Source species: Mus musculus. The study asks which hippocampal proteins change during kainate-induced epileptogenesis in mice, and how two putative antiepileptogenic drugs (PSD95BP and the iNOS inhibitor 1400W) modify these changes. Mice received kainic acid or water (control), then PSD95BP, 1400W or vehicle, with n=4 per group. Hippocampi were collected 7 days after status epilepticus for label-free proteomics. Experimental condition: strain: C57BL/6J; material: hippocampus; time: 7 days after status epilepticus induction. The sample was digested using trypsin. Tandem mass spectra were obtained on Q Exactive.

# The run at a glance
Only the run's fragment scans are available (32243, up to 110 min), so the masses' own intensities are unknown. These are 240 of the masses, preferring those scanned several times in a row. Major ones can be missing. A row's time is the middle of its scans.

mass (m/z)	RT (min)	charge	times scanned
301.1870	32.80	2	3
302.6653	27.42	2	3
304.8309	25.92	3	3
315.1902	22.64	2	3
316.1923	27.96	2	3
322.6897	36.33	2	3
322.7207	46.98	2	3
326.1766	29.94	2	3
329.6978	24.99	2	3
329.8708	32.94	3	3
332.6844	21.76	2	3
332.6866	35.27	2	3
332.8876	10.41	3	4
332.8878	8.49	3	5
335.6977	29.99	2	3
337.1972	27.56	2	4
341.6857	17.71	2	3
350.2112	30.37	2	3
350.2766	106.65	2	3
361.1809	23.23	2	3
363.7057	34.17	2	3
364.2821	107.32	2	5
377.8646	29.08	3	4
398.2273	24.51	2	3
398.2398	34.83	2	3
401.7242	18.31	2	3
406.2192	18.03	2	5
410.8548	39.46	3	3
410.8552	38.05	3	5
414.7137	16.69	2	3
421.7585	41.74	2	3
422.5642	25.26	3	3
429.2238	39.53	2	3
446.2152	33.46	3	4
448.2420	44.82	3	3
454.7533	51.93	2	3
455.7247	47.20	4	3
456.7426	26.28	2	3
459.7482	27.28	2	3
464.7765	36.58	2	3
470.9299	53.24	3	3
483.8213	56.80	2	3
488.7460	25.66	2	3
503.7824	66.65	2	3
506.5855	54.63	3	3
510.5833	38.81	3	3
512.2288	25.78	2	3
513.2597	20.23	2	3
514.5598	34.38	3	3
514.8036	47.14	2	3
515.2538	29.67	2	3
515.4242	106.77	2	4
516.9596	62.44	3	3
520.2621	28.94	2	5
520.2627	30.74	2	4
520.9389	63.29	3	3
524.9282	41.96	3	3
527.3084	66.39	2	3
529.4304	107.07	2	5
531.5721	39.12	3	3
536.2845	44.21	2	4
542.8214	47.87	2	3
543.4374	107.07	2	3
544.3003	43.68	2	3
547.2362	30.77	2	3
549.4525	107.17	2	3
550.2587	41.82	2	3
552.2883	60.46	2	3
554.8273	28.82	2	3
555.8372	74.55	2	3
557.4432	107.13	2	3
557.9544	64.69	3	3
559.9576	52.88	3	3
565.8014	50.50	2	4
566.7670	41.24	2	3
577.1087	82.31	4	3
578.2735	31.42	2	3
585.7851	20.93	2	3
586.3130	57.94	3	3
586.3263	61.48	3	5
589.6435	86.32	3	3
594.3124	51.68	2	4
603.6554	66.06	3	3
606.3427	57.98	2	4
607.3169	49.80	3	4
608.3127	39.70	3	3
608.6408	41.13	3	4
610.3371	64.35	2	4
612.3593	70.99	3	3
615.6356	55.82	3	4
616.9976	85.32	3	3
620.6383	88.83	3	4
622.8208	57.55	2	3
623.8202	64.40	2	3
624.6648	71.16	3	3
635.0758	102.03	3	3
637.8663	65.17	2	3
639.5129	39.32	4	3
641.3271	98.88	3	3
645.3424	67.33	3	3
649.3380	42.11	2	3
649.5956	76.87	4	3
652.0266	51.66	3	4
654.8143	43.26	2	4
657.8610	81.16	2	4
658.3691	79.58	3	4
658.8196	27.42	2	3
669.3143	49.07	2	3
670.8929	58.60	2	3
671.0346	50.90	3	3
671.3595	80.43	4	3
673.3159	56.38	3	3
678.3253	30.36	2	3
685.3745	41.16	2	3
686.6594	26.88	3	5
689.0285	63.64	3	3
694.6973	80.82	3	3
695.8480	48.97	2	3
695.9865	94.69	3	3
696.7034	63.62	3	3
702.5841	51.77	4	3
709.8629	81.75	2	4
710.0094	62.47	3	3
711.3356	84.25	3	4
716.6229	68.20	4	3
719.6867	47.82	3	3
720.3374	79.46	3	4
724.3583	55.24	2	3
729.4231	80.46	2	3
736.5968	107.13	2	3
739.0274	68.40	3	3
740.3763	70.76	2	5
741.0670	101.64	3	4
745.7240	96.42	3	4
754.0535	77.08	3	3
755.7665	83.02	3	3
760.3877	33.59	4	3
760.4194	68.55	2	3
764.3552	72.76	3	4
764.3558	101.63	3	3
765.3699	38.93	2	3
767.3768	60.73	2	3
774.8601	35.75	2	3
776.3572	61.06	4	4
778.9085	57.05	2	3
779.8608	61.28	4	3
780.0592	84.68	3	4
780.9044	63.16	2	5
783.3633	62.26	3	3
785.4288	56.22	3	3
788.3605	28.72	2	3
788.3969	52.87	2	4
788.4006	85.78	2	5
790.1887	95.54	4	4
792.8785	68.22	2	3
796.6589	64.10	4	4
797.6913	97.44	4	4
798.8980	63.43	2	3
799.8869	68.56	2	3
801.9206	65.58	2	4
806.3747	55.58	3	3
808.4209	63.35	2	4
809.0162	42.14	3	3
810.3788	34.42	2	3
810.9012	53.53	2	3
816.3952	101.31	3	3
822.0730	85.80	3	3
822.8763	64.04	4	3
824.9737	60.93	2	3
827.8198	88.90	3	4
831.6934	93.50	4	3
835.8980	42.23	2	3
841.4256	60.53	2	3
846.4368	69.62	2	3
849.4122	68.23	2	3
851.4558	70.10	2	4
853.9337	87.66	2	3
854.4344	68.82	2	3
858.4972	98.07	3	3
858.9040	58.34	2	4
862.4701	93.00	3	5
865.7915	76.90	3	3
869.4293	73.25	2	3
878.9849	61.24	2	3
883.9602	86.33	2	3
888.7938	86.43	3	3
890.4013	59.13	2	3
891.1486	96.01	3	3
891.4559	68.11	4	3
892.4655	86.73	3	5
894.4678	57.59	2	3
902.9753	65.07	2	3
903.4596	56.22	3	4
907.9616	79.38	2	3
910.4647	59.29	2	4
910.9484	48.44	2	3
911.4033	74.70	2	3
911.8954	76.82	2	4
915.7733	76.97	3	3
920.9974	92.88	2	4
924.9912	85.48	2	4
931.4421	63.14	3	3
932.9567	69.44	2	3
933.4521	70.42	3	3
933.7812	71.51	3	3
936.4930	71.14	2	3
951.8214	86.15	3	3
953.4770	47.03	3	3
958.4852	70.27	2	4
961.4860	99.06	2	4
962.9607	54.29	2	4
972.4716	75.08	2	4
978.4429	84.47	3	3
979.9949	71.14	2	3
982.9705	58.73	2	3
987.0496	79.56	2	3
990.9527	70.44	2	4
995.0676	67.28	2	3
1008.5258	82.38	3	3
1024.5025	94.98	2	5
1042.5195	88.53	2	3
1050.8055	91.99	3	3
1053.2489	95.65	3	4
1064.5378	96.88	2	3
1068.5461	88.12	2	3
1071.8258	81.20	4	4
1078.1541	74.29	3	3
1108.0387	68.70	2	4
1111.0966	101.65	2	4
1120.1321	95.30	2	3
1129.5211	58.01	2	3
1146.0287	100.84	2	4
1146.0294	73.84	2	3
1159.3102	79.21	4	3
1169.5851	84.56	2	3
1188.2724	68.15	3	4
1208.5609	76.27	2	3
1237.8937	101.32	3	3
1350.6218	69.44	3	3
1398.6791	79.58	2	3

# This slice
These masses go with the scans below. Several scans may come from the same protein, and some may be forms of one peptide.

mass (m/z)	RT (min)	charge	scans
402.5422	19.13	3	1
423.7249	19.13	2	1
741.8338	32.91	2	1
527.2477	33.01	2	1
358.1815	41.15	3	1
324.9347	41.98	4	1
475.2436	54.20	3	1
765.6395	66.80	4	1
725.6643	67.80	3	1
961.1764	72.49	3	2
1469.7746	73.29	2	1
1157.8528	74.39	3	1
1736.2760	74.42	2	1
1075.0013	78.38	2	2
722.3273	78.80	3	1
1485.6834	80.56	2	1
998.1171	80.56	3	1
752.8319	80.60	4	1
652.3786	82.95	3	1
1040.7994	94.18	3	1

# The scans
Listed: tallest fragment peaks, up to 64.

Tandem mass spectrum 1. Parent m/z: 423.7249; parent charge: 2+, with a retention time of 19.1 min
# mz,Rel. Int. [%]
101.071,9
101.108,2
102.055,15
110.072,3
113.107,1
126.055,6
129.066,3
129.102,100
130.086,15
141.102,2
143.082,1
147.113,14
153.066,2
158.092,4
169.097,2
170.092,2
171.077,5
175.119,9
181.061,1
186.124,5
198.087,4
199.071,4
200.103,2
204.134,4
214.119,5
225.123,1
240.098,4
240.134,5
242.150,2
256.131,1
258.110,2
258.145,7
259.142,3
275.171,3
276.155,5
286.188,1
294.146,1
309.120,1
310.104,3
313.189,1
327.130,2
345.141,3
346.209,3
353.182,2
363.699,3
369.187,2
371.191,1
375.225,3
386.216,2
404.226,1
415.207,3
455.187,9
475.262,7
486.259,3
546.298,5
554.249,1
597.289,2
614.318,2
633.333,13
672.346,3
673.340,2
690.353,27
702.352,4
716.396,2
Candidates, best first:
1) AAASRNEK (confidence 95%)
Protein: Serine/threonine-protein phosphatase 6 regulatory ankyrin repeat subunit C (Ankrd52, Q8BTI7)
Assignments: imm. K (101.108); imm. E (102.055); y1-18 (129.102); y1-17 (130.086); b2 (143.082); y1 (147.113); a3 (186.124); b3 (214.119); y2-18 (258.145); y2 (276.155); internal-AASR (386.216); precursor-17(2+) (415.207); y4 (546.298); y5 (633.333)

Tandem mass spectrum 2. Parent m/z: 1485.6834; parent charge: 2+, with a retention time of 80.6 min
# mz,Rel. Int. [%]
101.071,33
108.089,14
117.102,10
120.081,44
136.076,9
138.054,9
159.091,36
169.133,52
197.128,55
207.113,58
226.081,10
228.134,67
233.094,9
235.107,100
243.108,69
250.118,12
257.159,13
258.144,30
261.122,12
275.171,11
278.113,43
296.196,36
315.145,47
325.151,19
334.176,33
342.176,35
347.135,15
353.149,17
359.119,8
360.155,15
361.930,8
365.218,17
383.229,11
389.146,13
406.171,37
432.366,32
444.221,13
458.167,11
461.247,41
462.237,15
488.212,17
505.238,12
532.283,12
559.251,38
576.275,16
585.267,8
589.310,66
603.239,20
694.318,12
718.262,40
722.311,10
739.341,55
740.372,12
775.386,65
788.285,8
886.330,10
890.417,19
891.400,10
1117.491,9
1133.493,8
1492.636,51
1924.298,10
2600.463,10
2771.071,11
Candidates, best first:
1) SFVQNYPVVSIEDPFDQDDWGAWQK (confidence 99%)
Protein: Alpha-enolase (Eno1, P17182)
Assignments: imm. Q (101.071); imm. F (120.081); imm. Y (136.076); imm. W (159.091); internal-PV-28 (169.133); internal-PV (197.128); a2 (207.113); internal-VQ (228.134); b2 (235.107); internal-QN (243.108); internal-NY-28 (250.118); y2-18 (257.159); y2-17 (258.144); internal-YP (261.122); y2 (275.171); internal-NY (278.113); internal-PVV (296.196); internal-WQ (315.145); b3 (334.176); internal-VQN (342.176); internal-DQD (359.119); internal-DPF (360.155); internal-PVVS (383.229); internal-QNY (406.171); b4-18 (444.221); y3 (461.247); b4 (462.237); internal-PFDQ (488.212); internal-VQNY (505.238); y4 (532.283); b5-17 (559.251); b5 (576.275); y5 (589.310); internal-PFDQD (603.239); internal-PFDQDD (718.262); b6-17 (722.311); b6 (739.341); y6 (775.386); y7 (890.417); y9 (1133.493); y12 (1492.636)

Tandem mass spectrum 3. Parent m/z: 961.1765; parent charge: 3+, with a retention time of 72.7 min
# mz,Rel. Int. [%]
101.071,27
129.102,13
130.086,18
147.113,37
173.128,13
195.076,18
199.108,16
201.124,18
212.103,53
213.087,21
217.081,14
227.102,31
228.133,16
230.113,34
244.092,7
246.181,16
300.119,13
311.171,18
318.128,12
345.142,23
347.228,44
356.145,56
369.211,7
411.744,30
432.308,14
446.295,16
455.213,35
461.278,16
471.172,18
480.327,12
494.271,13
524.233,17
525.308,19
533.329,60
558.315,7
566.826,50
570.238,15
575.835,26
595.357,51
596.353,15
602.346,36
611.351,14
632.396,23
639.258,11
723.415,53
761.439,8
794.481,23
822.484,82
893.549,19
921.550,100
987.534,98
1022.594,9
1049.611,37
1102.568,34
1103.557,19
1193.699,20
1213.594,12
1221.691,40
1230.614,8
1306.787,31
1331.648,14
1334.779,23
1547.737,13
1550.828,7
Candidates, best first:
1) RPLIDQVVQTALSETQDPEEVSVTVK (confidence 99%)
Protein: Clathrin heavy chain 1 (Cltc, Q68FD5)
Assignments: imm. Q (101.071); y1-18 (129.102); y1-17 (130.086); y1 (147.113); internal-LS-28 (173.128); internal-PE-28 (199.108); internal-LS (201.124); internal-QT-18 (212.103); internal-DP (213.087); internal-SE (217.081); internal-PE (227.102); internal-QV (228.133); internal-QT (230.113); internal-DQ (244.092); y2 (246.181); internal-SET-18 (300.119); internal-SET (318.128); internal-TQD (345.142); y3 (347.228); internal-PEE (356.145); b7(2+) (411.744); y4 (446.295); internal-PEEV (455.213); b8(2+) (461.278); internal-DPEE (471.172); b4 (480.327); y9(2+) (494.271); b9(2+) (525.308); y5 (533.329); b10-18(2+) (566.826); b10(2+) (575.835); b5 (595.357); b11-18(2+) (602.346); b11(2+) (611.351); y6 (632.396); b6 (723.415); y7 (761.439); a7 (794.481); b7 (822.484); a8 (893.549); b8 (921.550); y9 (987.534); b9 (1049.611); y10 (1102.568); a11 (1193.699); y11-17 (1213.594); b11 (1221.691); y11 (1230.614); a12 (1306.787); b12 (1334.779); y14 (1547.737)

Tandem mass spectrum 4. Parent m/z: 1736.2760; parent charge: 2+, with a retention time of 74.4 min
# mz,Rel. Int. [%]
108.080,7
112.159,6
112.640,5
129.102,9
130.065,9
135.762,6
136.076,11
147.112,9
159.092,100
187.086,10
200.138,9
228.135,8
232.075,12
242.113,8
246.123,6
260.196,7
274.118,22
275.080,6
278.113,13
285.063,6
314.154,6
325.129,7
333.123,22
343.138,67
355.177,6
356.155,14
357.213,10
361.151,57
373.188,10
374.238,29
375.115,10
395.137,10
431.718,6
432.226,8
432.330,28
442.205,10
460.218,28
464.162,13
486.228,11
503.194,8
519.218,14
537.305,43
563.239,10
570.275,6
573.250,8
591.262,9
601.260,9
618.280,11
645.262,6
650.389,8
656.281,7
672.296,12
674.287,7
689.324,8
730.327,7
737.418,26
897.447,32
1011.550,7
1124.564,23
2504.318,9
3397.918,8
Candidates, best first:
1) SSWVMTC[+57.0215]AYAPSGNYVAC[+57.0215]GGLDNIC[+57.0215]SIYNLK (confidence 90%)
Protein: Guanine nucleotide-binding protein G(I)/G(S)/G(T) subunit beta-1 (Gnb1, P62874) (or a close relative)
Assignments: y1-18 (129.102); imm. Y (136.076); y1 (147.112); imm. W (159.092); internal-NI-28 (200.138); internal-NI (228.135); internal-C[+57.0215]A (232.075); internal-PSG (242.113); internal-SW-28 (246.123); y2 (260.196); internal-SW (274.118); internal-C[+57.0215]GG (275.080); internal-NY (278.113); internal-TC[+57.0215]A (333.123); b3-18 (343.138); internal-SWV-18 (355.177); internal-PSGN (356.155); y3-17 (357.213); b3 (361.151); internal-SWV (373.188); y3 (374.238); internal-C[+57.0215]AY (395.137); a4 (432.226); b4-18 (442.205); b4 (460.218); internal-MTC[+57.0215]A (464.162); internal-DNIC[+57.0215] (503.194); internal-PSGNY (519.218); y4 (537.305); b5-18 (573.250); b5 (591.262); y5 (650.389); b6-18 (674.287); y6 (737.418); y7 (897.447); y9 (1124.564)

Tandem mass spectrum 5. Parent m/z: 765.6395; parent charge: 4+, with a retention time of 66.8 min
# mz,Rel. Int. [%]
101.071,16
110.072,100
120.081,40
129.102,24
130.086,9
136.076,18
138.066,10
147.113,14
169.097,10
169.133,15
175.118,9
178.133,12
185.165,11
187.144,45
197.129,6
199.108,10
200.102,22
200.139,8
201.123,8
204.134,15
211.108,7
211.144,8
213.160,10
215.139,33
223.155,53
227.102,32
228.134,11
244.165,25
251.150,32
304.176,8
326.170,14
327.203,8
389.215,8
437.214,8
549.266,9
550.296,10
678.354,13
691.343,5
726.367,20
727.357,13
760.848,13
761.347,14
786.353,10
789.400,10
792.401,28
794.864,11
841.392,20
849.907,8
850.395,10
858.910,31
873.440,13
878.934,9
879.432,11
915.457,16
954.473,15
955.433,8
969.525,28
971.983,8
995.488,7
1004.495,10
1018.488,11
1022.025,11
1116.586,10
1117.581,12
Candidates, best first: no reliable match

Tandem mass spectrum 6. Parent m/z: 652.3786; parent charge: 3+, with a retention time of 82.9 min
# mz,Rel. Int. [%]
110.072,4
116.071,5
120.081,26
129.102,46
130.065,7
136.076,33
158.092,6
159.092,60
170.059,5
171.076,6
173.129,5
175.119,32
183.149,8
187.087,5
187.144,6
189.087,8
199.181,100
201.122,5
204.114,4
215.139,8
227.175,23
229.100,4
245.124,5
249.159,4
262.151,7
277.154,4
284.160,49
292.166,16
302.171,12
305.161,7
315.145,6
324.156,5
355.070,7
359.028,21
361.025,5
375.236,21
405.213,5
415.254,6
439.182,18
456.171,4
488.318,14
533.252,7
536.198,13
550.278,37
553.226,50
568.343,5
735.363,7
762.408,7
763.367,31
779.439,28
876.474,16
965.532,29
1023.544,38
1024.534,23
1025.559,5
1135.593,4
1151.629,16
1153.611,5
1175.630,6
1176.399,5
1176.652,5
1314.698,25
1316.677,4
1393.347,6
Candidates, best first:
1) LISTLIYKFLNVPMFR (confidence 99%)
Protein: Exportin-1 (Xpo1, Q6P5F9)
Assignments: imm. F (120.081); imm. Y (136.076); y1-17 (158.092); y1 (175.119); a2 (199.181); b2 (227.175); internal-IST-18 (284.160); internal-IST (302.171); y2-17 (305.161); b4 (415.254); y4-17 (533.252); y4 (550.278); y7 (876.474); y8 (1023.544); y9 (1151.629); y10 (1314.698)

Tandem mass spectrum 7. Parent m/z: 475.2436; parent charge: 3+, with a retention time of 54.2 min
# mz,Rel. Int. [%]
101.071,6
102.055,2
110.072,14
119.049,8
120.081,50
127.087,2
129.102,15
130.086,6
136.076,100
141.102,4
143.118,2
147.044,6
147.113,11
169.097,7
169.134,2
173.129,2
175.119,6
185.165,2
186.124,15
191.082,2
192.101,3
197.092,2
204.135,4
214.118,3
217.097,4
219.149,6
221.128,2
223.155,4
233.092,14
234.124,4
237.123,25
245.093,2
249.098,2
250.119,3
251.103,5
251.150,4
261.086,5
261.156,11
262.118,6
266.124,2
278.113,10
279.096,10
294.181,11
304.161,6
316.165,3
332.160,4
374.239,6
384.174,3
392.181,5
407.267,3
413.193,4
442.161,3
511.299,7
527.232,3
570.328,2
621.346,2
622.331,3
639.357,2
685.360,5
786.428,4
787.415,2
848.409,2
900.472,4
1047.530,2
Candidates, best first:
1) YNVFNFQHIGGK (confidence 99%)
Protein: Metabotropic glutamate receptor 3 (Grm3, Q9QYS2)
Assignments: imm. Q (101.071); imm. H (110.072); imm. F (120.081); y1-18 (129.102); y1-17 (130.086); imm. Y (136.076); y1 (147.113); y2-18 (186.124); y2 (204.135); internal-NV (214.118); internal-HI-28 (223.155); internal-FN-28 (234.124); a2 (250.119); internal-HI (251.150); b2-17 (261.086); y3 (261.156); internal-FN (262.118); internal-QH (266.124); b2 (278.113); y4 (374.239); internal-FQH (413.193); y5 (511.299); internal-NFQH (527.232); y6-17 (622.331); y6 (639.357); y7 (786.428); y8 (900.472); y9 (1047.530)

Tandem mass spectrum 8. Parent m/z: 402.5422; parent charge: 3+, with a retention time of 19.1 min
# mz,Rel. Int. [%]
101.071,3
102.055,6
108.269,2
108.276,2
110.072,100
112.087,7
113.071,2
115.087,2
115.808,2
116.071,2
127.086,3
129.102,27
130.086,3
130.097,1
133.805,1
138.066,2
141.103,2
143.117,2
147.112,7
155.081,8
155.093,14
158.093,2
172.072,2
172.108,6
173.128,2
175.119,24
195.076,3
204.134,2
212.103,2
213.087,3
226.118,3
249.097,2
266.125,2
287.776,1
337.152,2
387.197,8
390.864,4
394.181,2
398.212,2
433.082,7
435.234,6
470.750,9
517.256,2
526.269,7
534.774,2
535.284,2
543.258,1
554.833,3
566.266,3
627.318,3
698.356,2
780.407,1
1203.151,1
Candidates, best first:
1) HQAGPATRPDR (confidence 99%)
Protein: Protein shisa-7 (Shisa7, Q8C3Q5)
Assignments: imm. Q (101.071); imm. H (110.072); imm. R-17 (112.087); internal-GP-28 (127.086); internal-GP (155.081); y1-17 (158.093); y1 (175.119); internal-PD (213.087); internal-AGP (226.118); b2-17 (249.097); b2 (266.125); y3 (387.197); b4 (394.181); y7-17(2+) (398.212); y8(2+) (435.234); y9(2+) (470.750); y4-17 (526.269); y10(2+) (534.774); y5-17 (627.318); y6-17 (698.356)

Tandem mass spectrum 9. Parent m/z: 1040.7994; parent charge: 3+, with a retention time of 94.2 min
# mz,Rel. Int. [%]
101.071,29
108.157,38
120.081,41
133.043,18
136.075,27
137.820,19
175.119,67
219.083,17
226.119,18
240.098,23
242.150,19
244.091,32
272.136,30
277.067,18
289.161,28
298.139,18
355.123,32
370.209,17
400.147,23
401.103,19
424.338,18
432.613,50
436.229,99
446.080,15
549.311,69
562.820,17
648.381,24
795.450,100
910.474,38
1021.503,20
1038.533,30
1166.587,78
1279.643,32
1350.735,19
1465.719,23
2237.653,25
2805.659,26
Candidates, best first:
1) DSSQSENDYLQDC[+57.0215]LDAIQQDFVIFNR (confidence 90%)
Protein: Serine/threonine-protein kinase 32C (Stk32c, Q8QZV4)
Assignments: imm. Q (101.071); imm. F (120.081); imm. C(cam) (133.043); imm. Y (136.075); y1 (175.119); internal-LQ (242.150); internal-EN (244.091); y2-17 (272.136); y2 (289.161); internal-IQQ (370.209); b4-18 (400.147); y3 (436.229); y4 (549.311); y5 (648.381); y6 (795.450); y7 (910.474); y8-17 (1021.503); y8 (1038.533); y9 (1166.587)

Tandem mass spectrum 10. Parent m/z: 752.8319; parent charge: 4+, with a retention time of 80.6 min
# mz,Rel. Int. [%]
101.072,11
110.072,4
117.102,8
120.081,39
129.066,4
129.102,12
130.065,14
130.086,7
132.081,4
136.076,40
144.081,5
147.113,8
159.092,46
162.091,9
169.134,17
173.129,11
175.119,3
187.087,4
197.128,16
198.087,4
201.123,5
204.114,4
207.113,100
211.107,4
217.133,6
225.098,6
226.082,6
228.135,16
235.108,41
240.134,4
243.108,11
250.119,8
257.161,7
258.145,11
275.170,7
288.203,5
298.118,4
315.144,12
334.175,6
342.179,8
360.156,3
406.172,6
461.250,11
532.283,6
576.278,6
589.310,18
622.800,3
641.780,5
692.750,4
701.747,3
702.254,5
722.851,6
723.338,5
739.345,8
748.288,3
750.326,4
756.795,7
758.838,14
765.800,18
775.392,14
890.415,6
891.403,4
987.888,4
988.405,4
Against scan 2, the neutral mass is about 37.95 Da heavier. Recurring here: that scan's b5, b6, y2, y3, y4, y5, y6 and y7.
Candidates, best first:
1) SFVQNYPVVSIEDPFDQDDWGAWQK with a calcium ion in place of two protons (+37.947 Da); the site is not settled (confidence 90%)
Protein: Alpha-enolase (Eno1, P17182)
Assignments: imm. Q (101.072); imm. F (120.081); internal-GA (129.066); y1-18 (129.102); y1-17 (130.086); imm. Y (136.076); y1 (147.113); imm. W (159.092); internal-PV-28 (169.134); internal-SI-28 (173.129); internal-PV (197.128); internal-SI (201.123); a2 (207.113); internal-VQ (228.135); b2 (235.108); internal-QN (243.108); y2-18 (257.161); y2-17 (258.145); y2 (275.170); internal-WQ (315.144); b3 (334.175); internal-VQN (342.179); internal-DPF (360.156); internal-QNY (406.172); y3 (461.250); y4 (532.283); b5 (576.278); y5 (589.310); b6 (739.345); y12-18(2+) (756.795); y12(2+) (765.800); y6 (775.392); y7 (890.415); y16(2+) (987.888); y8-17 (988.405)

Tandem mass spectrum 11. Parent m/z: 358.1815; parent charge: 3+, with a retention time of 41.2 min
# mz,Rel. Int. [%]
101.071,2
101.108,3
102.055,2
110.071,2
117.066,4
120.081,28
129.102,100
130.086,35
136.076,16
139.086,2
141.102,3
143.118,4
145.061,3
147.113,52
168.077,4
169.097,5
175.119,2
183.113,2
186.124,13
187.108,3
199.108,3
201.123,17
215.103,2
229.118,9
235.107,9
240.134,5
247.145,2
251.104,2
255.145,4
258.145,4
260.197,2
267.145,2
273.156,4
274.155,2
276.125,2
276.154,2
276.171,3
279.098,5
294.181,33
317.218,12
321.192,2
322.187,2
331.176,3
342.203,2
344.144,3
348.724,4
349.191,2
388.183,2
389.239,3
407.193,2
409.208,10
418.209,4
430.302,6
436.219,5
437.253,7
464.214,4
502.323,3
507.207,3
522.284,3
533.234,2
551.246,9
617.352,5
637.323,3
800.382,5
Candidates, best first:
1) SGKYDLDFK (confidence 99%)
Protein: Alpha-enolase (Eno1, P17182)
Assignments: imm. K (101.108); a2 (117.066); imm. F (120.081); y1-18 (129.102); y1-17 (130.086); imm. Y (136.076); b2 (145.061); y1 (147.113); internal-GK (186.124); internal-DL-28 (201.123); internal-DL (229.118); internal-YD-28 (251.104); b3-18 (255.145); b3 (273.156); b5(2+) (276.125); y2-18 (276.171); internal-YD (279.098); y2 (294.181); internal-DLD (344.144); internal-KYD (407.193); y3 (409.208); b4-18 (418.209); b4 (436.219); internal-GKYD (464.214); internal-YDLD (507.207); b5-18 (533.234); b5 (551.246); y5 (637.323); y6 (800.382)

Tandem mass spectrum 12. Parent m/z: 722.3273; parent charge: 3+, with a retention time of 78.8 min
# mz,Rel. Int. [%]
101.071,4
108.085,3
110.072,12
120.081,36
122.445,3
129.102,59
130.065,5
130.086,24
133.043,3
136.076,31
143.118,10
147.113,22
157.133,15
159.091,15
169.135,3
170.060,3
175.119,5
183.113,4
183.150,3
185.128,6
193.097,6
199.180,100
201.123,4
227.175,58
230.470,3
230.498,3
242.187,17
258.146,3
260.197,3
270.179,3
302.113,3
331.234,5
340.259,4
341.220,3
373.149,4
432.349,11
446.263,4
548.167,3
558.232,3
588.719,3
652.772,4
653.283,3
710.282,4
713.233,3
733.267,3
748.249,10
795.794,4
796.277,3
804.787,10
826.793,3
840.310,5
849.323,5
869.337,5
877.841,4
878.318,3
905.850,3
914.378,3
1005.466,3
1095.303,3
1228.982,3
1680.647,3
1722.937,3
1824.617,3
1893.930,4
Candidates, best first:
1) LLLAGYDDFNC[+57.0215]NVWDALK, carrying a calcium ion in place of two protons (+37.947 Da) at an undetermined site (confidence 90%)
Protein: Guanine nucleotide-binding protein G(I)/G(S)/G(T) subunit beta-1 (Gnb1, P62874)
Assignments: imm. F (120.081); y1-18 (129.102); y1-17 (130.086); imm. C(cam) (133.043); imm. Y (136.076); y1 (147.113); internal-LA-28 (157.133); imm. W (159.091); internal-LA (185.128); a2 (199.180); b2 (227.175); y2-18 (242.187); y2 (260.197); internal-WD (302.113); y3 (331.234); b3 (340.259); internal-WDA (373.149); y4 (446.263); y11(2+) (710.282); y13(2+) (849.323); y14-17(2+) (869.337); y14(2+) (877.841); y8 (1005.466); y13-17 (1680.647)

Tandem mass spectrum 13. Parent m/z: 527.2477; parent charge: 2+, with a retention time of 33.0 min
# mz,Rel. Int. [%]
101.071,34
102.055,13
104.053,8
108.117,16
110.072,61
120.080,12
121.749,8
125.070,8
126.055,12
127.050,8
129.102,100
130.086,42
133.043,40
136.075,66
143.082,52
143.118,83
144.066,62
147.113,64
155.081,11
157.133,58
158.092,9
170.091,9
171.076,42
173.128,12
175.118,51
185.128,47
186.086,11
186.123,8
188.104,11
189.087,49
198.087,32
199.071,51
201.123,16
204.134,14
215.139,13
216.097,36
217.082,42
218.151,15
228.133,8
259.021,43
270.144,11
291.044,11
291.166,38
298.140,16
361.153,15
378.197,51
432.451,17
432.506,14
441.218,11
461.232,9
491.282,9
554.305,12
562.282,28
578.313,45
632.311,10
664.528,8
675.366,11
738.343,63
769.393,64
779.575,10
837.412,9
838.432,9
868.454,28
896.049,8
Candidates, best first:
1) DTVC[+57.0215]SLSSGK (confidence 99%)
Protein: Phospholipase A-2-activating protein (Plaa, P27612)
Assignments: y1-18 (129.102); y1-17 (130.086); imm. C(cam) (133.043); y1 (147.113); y2-18 (186.123); a2 (189.087); b2-18 (199.071); y2 (204.134); b2 (217.082); y3 (291.166); b3-18 (298.140); internal-TVC[+57.0215] (361.153); y4 (378.197); y5 (491.282); y6 (578.313); y7 (738.343); y8 (837.412)

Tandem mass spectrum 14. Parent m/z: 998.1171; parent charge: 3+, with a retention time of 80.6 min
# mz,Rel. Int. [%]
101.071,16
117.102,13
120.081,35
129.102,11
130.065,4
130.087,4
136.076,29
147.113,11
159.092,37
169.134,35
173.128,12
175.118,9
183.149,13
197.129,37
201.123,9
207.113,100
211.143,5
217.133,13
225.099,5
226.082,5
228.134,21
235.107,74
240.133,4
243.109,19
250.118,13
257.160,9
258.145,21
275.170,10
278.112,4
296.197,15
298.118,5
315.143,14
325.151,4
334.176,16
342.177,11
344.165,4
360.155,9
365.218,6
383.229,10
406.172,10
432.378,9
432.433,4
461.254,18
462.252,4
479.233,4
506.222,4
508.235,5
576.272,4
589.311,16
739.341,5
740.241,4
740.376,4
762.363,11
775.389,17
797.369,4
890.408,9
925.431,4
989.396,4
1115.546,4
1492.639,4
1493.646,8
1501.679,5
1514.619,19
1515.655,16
Candidates, best first:
1) SFVQNYPVVSIEDPFDQDDWGAWQK + a sodium ion in place of a proton (+21.982 Da) (site open) (confidence 40%)
2) anything else (confidence 60%)
Protein: Alpha-enolase (Eno1, P17182), if the peptide is right
Assignments: imm. Q (101.071); imm. F (120.081); y1-18 (129.102); y1-17 (130.087); imm. Y (136.076); y1 (147.113); imm. W (159.092); internal-PV-28 (169.134); internal-SI-28 (173.128); internal-PV (197.129); internal-SI (201.123); a2 (207.113); internal-VQ (228.134); b2 (235.107); internal-QN (243.109); internal-NY-28 (250.118); y2-18 (257.160); y2-17 (258.145); y2 (275.170); internal-NY (278.112); internal-PVV (296.197); internal-WQ (315.143); b3 (334.176); internal-VQN (342.177); internal-DPF (360.155); internal-PVVS (383.229); internal-QNY (406.172); y3 (461.254); b5 (576.272); y5 (589.311); b6 (739.341); y6 (775.389); y7 (890.408); y12 (1514.619)

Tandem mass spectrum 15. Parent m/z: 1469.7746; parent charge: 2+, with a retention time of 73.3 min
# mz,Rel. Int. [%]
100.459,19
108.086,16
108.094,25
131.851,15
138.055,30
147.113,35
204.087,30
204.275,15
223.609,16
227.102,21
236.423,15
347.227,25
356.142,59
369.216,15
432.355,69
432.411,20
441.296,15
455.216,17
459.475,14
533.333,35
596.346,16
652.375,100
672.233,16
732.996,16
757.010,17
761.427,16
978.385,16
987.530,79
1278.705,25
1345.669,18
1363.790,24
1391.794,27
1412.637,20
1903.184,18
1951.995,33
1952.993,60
Candidates, best first:
1) [+57.0215]-RPLIDQVVQTALSETQDPEEVSVTVK (confidence 35%)
2) anything else (confidence 65%)
Protein: Clathrin heavy chain 1 (Cltc, Q68FD5), if the peptide is right
Assignments: y1 (147.113); y3 (347.227); internal-PEE (356.142); y5 (533.333); b5 (652.375); y7 (761.427); y9 (987.530); b11 (1278.705); a12 (1363.790); b12 (1391.794); b17 (1951.995); b17+i (1952.993)

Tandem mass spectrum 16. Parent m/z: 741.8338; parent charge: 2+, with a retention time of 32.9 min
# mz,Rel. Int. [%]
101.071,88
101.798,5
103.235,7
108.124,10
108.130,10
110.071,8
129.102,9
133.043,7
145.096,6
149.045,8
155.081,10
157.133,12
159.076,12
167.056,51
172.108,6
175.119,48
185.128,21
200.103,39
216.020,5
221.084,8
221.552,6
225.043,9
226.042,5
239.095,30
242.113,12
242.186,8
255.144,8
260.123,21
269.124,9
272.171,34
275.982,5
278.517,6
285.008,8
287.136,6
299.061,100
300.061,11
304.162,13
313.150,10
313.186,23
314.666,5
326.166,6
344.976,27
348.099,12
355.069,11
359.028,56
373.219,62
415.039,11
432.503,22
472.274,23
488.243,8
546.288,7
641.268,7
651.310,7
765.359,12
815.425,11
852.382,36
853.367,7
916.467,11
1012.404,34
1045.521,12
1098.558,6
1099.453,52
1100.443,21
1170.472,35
Candidates, best first:
1) LAQASC[+57.0215]SNYDTPR (confidence 99%)
Protein: Protein shisa-7 (Shisa7, Q8C3Q5)
Assignments: imm. Q (101.071); imm. C(cam) (133.043); a2 (157.133); y1 (175.119); b2 (185.128); y2-17 (255.144); internal-QAS-18 (269.124); y2 (272.171); internal-QAS (287.136); b3 (313.186); y3 (373.219); y4 (488.243); y11-17(2+) (641.268); y5 (651.310); y6 (765.359); y7 (852.382); y8 (1012.404); y9 (1099.453); y10 (1170.472)

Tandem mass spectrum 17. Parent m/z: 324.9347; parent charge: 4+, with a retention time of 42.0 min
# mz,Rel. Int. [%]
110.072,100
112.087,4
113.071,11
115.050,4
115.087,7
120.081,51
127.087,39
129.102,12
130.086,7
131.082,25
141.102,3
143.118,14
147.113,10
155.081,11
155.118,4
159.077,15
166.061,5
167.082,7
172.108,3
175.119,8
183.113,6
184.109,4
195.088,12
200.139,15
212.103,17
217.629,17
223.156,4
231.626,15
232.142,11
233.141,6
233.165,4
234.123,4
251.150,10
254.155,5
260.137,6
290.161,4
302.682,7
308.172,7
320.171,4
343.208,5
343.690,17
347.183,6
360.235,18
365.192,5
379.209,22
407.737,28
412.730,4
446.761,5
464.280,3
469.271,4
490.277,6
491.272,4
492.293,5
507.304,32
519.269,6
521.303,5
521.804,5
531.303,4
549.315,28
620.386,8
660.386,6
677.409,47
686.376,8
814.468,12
Candidates, best first:
1) TGPNLHGLFGRK (confidence 99%)
Protein: Cytochrome c, somatic (Cycs, P62897)
Assignments: imm. H (110.072); imm. R-17 (112.087); imm. F (120.081); internal-GP-28 (127.087); y1-18 (129.102); y1-17 (130.086); a2 (131.082); y1 (147.113); internal-GP (155.081); b2 (159.077); y3-17(2+) (172.108); internal-PN-28 (184.109); internal-HG (195.088); internal-PN (212.103); internal-LH-28 (223.156); internal-LH (251.150); y4(2+) (254.155); internal-LHG (308.172); y3-17 (343.208); y3 (360.235); internal-NLH (365.192); y7(2+) (407.737); y8(2+) (464.280); y4-17 (490.277); y4 (507.304); internal-PNLHG (519.269); y9(2+) (521.303); y9(2+)+i (521.804); y5 (620.386); y6-17 (660.386); y6 (677.409); y7 (814.468)

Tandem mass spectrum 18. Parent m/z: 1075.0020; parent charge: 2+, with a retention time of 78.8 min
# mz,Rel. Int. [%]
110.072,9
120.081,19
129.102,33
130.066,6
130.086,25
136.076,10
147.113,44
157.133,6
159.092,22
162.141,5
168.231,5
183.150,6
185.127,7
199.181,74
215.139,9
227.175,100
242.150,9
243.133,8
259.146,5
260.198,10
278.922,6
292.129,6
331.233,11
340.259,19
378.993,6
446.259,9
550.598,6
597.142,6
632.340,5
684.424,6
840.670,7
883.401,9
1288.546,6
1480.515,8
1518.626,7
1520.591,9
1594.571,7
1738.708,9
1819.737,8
Compared with scan 12, the neutral mass is about 15.97 Da lighter. The peaks in common include that scan's b2, b3, y1, y2, y3 and y4.
Candidates, best first:
1) LLLAGYDDFNC[+57.0215]NVWDALK with a sodium ion in place of a proton (+21.982 Da); the site is not settled (confidence 90%)
Protein: Guanine nucleotide-binding protein G(I)/G(S)/G(T) subunit beta-1 (Gnb1, P62874)
Assignments: imm. F (120.081); y1-18 (129.102); y1-17 (130.086); imm. Y (136.076); y1 (147.113); internal-LA-28 (157.133); imm. W (159.092); internal-LA (185.127); a2 (199.181); b2 (227.175); internal-LAG (242.150); y2 (260.198); internal-AGY (292.129); y3 (331.233); b3 (340.259); y4 (446.259); y5 (632.340); y12 (1518.626); y14 (1738.708)

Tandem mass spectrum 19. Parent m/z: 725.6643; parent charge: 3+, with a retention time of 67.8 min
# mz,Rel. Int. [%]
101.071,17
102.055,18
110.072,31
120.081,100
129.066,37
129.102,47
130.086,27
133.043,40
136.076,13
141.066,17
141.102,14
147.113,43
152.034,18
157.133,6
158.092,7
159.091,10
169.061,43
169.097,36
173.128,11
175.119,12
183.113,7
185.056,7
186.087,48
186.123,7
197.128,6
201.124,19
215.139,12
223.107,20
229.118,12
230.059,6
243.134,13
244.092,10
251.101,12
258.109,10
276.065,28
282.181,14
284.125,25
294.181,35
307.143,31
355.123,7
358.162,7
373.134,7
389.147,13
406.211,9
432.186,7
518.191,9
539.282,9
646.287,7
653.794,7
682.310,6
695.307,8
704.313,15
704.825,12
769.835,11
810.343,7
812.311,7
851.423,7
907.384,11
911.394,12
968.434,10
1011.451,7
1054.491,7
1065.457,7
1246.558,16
Candidates, best first: no reliable match

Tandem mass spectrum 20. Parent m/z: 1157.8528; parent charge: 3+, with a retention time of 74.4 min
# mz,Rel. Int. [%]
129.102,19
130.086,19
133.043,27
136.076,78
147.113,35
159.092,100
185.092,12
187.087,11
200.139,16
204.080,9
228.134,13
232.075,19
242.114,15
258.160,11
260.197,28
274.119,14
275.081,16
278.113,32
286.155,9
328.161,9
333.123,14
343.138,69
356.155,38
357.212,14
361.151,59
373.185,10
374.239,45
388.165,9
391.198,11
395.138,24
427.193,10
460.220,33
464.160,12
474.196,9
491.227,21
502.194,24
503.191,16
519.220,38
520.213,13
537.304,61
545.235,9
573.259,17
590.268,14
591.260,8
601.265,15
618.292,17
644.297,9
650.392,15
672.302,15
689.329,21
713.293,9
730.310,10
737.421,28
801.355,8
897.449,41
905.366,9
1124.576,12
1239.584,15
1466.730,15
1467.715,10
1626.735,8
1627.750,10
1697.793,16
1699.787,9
The same neutral mass as scan 4, in a different charge state and at about the same time. Recurring here: scan 4's y1, y2, y3, y4, y5, y6, y7 and y9.
Candidates, best first:
1) SSWVMTC[+57.0215]AYAPSGNYVAC[+57.0215]GGLDNIC[+57.0215]SIYNLK (confidence 99%)
Protein: Guanine nucleotide-binding protein G(I)/G(S)/G(T) subunit beta-1 (Gnb1, P62874) (or a close relative)
Assignments: y1-18 (129.102); y1-17 (130.086); imm. C(cam) (133.043); imm. Y (136.076); y1 (147.113); imm. W (159.092); internal-PS (185.092); internal-NI-28 (200.139); internal-C[+57.0215]A-28 (204.080); internal-NI (228.134); internal-C[+57.0215]A (232.075); internal-PSG (242.114); internal-WV-28 (258.160); y2 (260.197); internal-SW (274.119); internal-C[+57.0215]GG (275.081); internal-NY (278.113); internal-WV (286.155); internal-TC[+57.0215]A (333.123); b3-18 (343.138); internal-PSGN (356.155); y3-17 (357.212); b3 (361.151); internal-SWV (373.185); y3 (374.239); internal-NIC[+57.0215] (388.165); internal-IYN (391.198); internal-C[+57.0215]AY (395.138); b4 (460.220); internal-MTC[+57.0215]A (464.160); internal-DNIC[+57.0215] (503.191); internal-PSGNY (519.220); y4 (537.304); b5 (591.260); internal-PSGNYV (618.292); y5 (650.392); y6 (737.421); y7 (897.449); b8-18 (905.366); y9 (1124.576); y13 (1466.730); y15 (1697.793)

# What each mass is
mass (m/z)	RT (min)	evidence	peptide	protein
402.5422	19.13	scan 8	HQAGPATRPDR	Shisa7
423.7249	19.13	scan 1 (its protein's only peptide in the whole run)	AAASRNEK	Ankrd52 (rests on one peptide)
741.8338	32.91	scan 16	LAQASC[+57.0215]SNYDTPR	Shisa7
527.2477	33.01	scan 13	DTVC[+57.0215]SLSSGK	Plaa
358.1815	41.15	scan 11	SGKYDLDFK	Eno1
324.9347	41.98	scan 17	TGPNLHGLFGRK	Cycs
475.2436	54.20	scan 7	YNVFNFQHIGGK	Grm3
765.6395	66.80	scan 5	unknown	-
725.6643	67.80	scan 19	unknown	-
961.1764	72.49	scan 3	RPLIDQVVQTALSETQDPEEVSVTVK	Cltc
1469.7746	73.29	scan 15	[+57.0215]-RPLIDQVVQTALSETQDPEEVSVTVK (only a guess)	Cltc, if the peptide is right
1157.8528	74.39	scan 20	SSWVMTC[+57.0215]AYAPSGNYVAC[+57.0215]GGLDNIC[+57.0215]SIYNLK	Gnb1 (or a close relative)
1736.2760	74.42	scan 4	SSWVMTC[+57.0215]AYAPSGNYVAC[+57.0215]GGLDNIC[+57.0215]SIYNLK	Gnb1 (or a close relative)
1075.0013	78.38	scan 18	LLLAGYDDFNC[+57.0215]NVWDALK, carrying a sodium ion in place of a proton (+21.982 Da) at an undetermined site	Gnb1
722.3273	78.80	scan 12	LLLAGYDDFNC[+57.0215]NVWDALK with a calcium ion in place of two protons (+37.947 Da) (unlocalised)	Gnb1
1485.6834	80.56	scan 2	SFVQNYPVVSIEDPFDQDDWGAWQK	Eno1
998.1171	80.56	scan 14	SFVQNYPVVSIEDPFDQDDWGAWQK, carrying a sodium ion in place of a proton (+21.982 Da) at an undetermined site (only a guess)	Eno1, if the peptide is right
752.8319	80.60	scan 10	SFVQNYPVVSIEDPFDQDDWGAWQK plus a calcium ion in place of two protons (+37.947 Da), site not determined	Eno1
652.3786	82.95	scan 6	LISTLIYKFLNVPMFR	Xpo1
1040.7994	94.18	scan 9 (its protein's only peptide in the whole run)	DSSQSENDYLQDC[+57.0215]LDAIQQDFVIFNR	Stk32c (rests on one peptide)

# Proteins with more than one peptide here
- Scans 2, 10 and 11: 2 peptides of Alpha-enolase (Eno1, P17182). These scans cover residues 254-262 and 282-306 of its 434 residues. Scan 14 may belong here too.
- Scans 4, 12, 18 and 20: 2 peptides of Guanine nucleotide-binding protein G(I)/G(S)/G(T) subunit beta-1 (Gnb1, P62874). These scans cover residues 97-127 and 284-301 of its 340 residues. 1 of the peptides could also come from a close relative.
- Scans 8 and 16: 2 peptides of Protein shisa-7 (Shisa7, Q8C3Q5). These scans cover residues 126-138 and 235-245 of its 558 residues.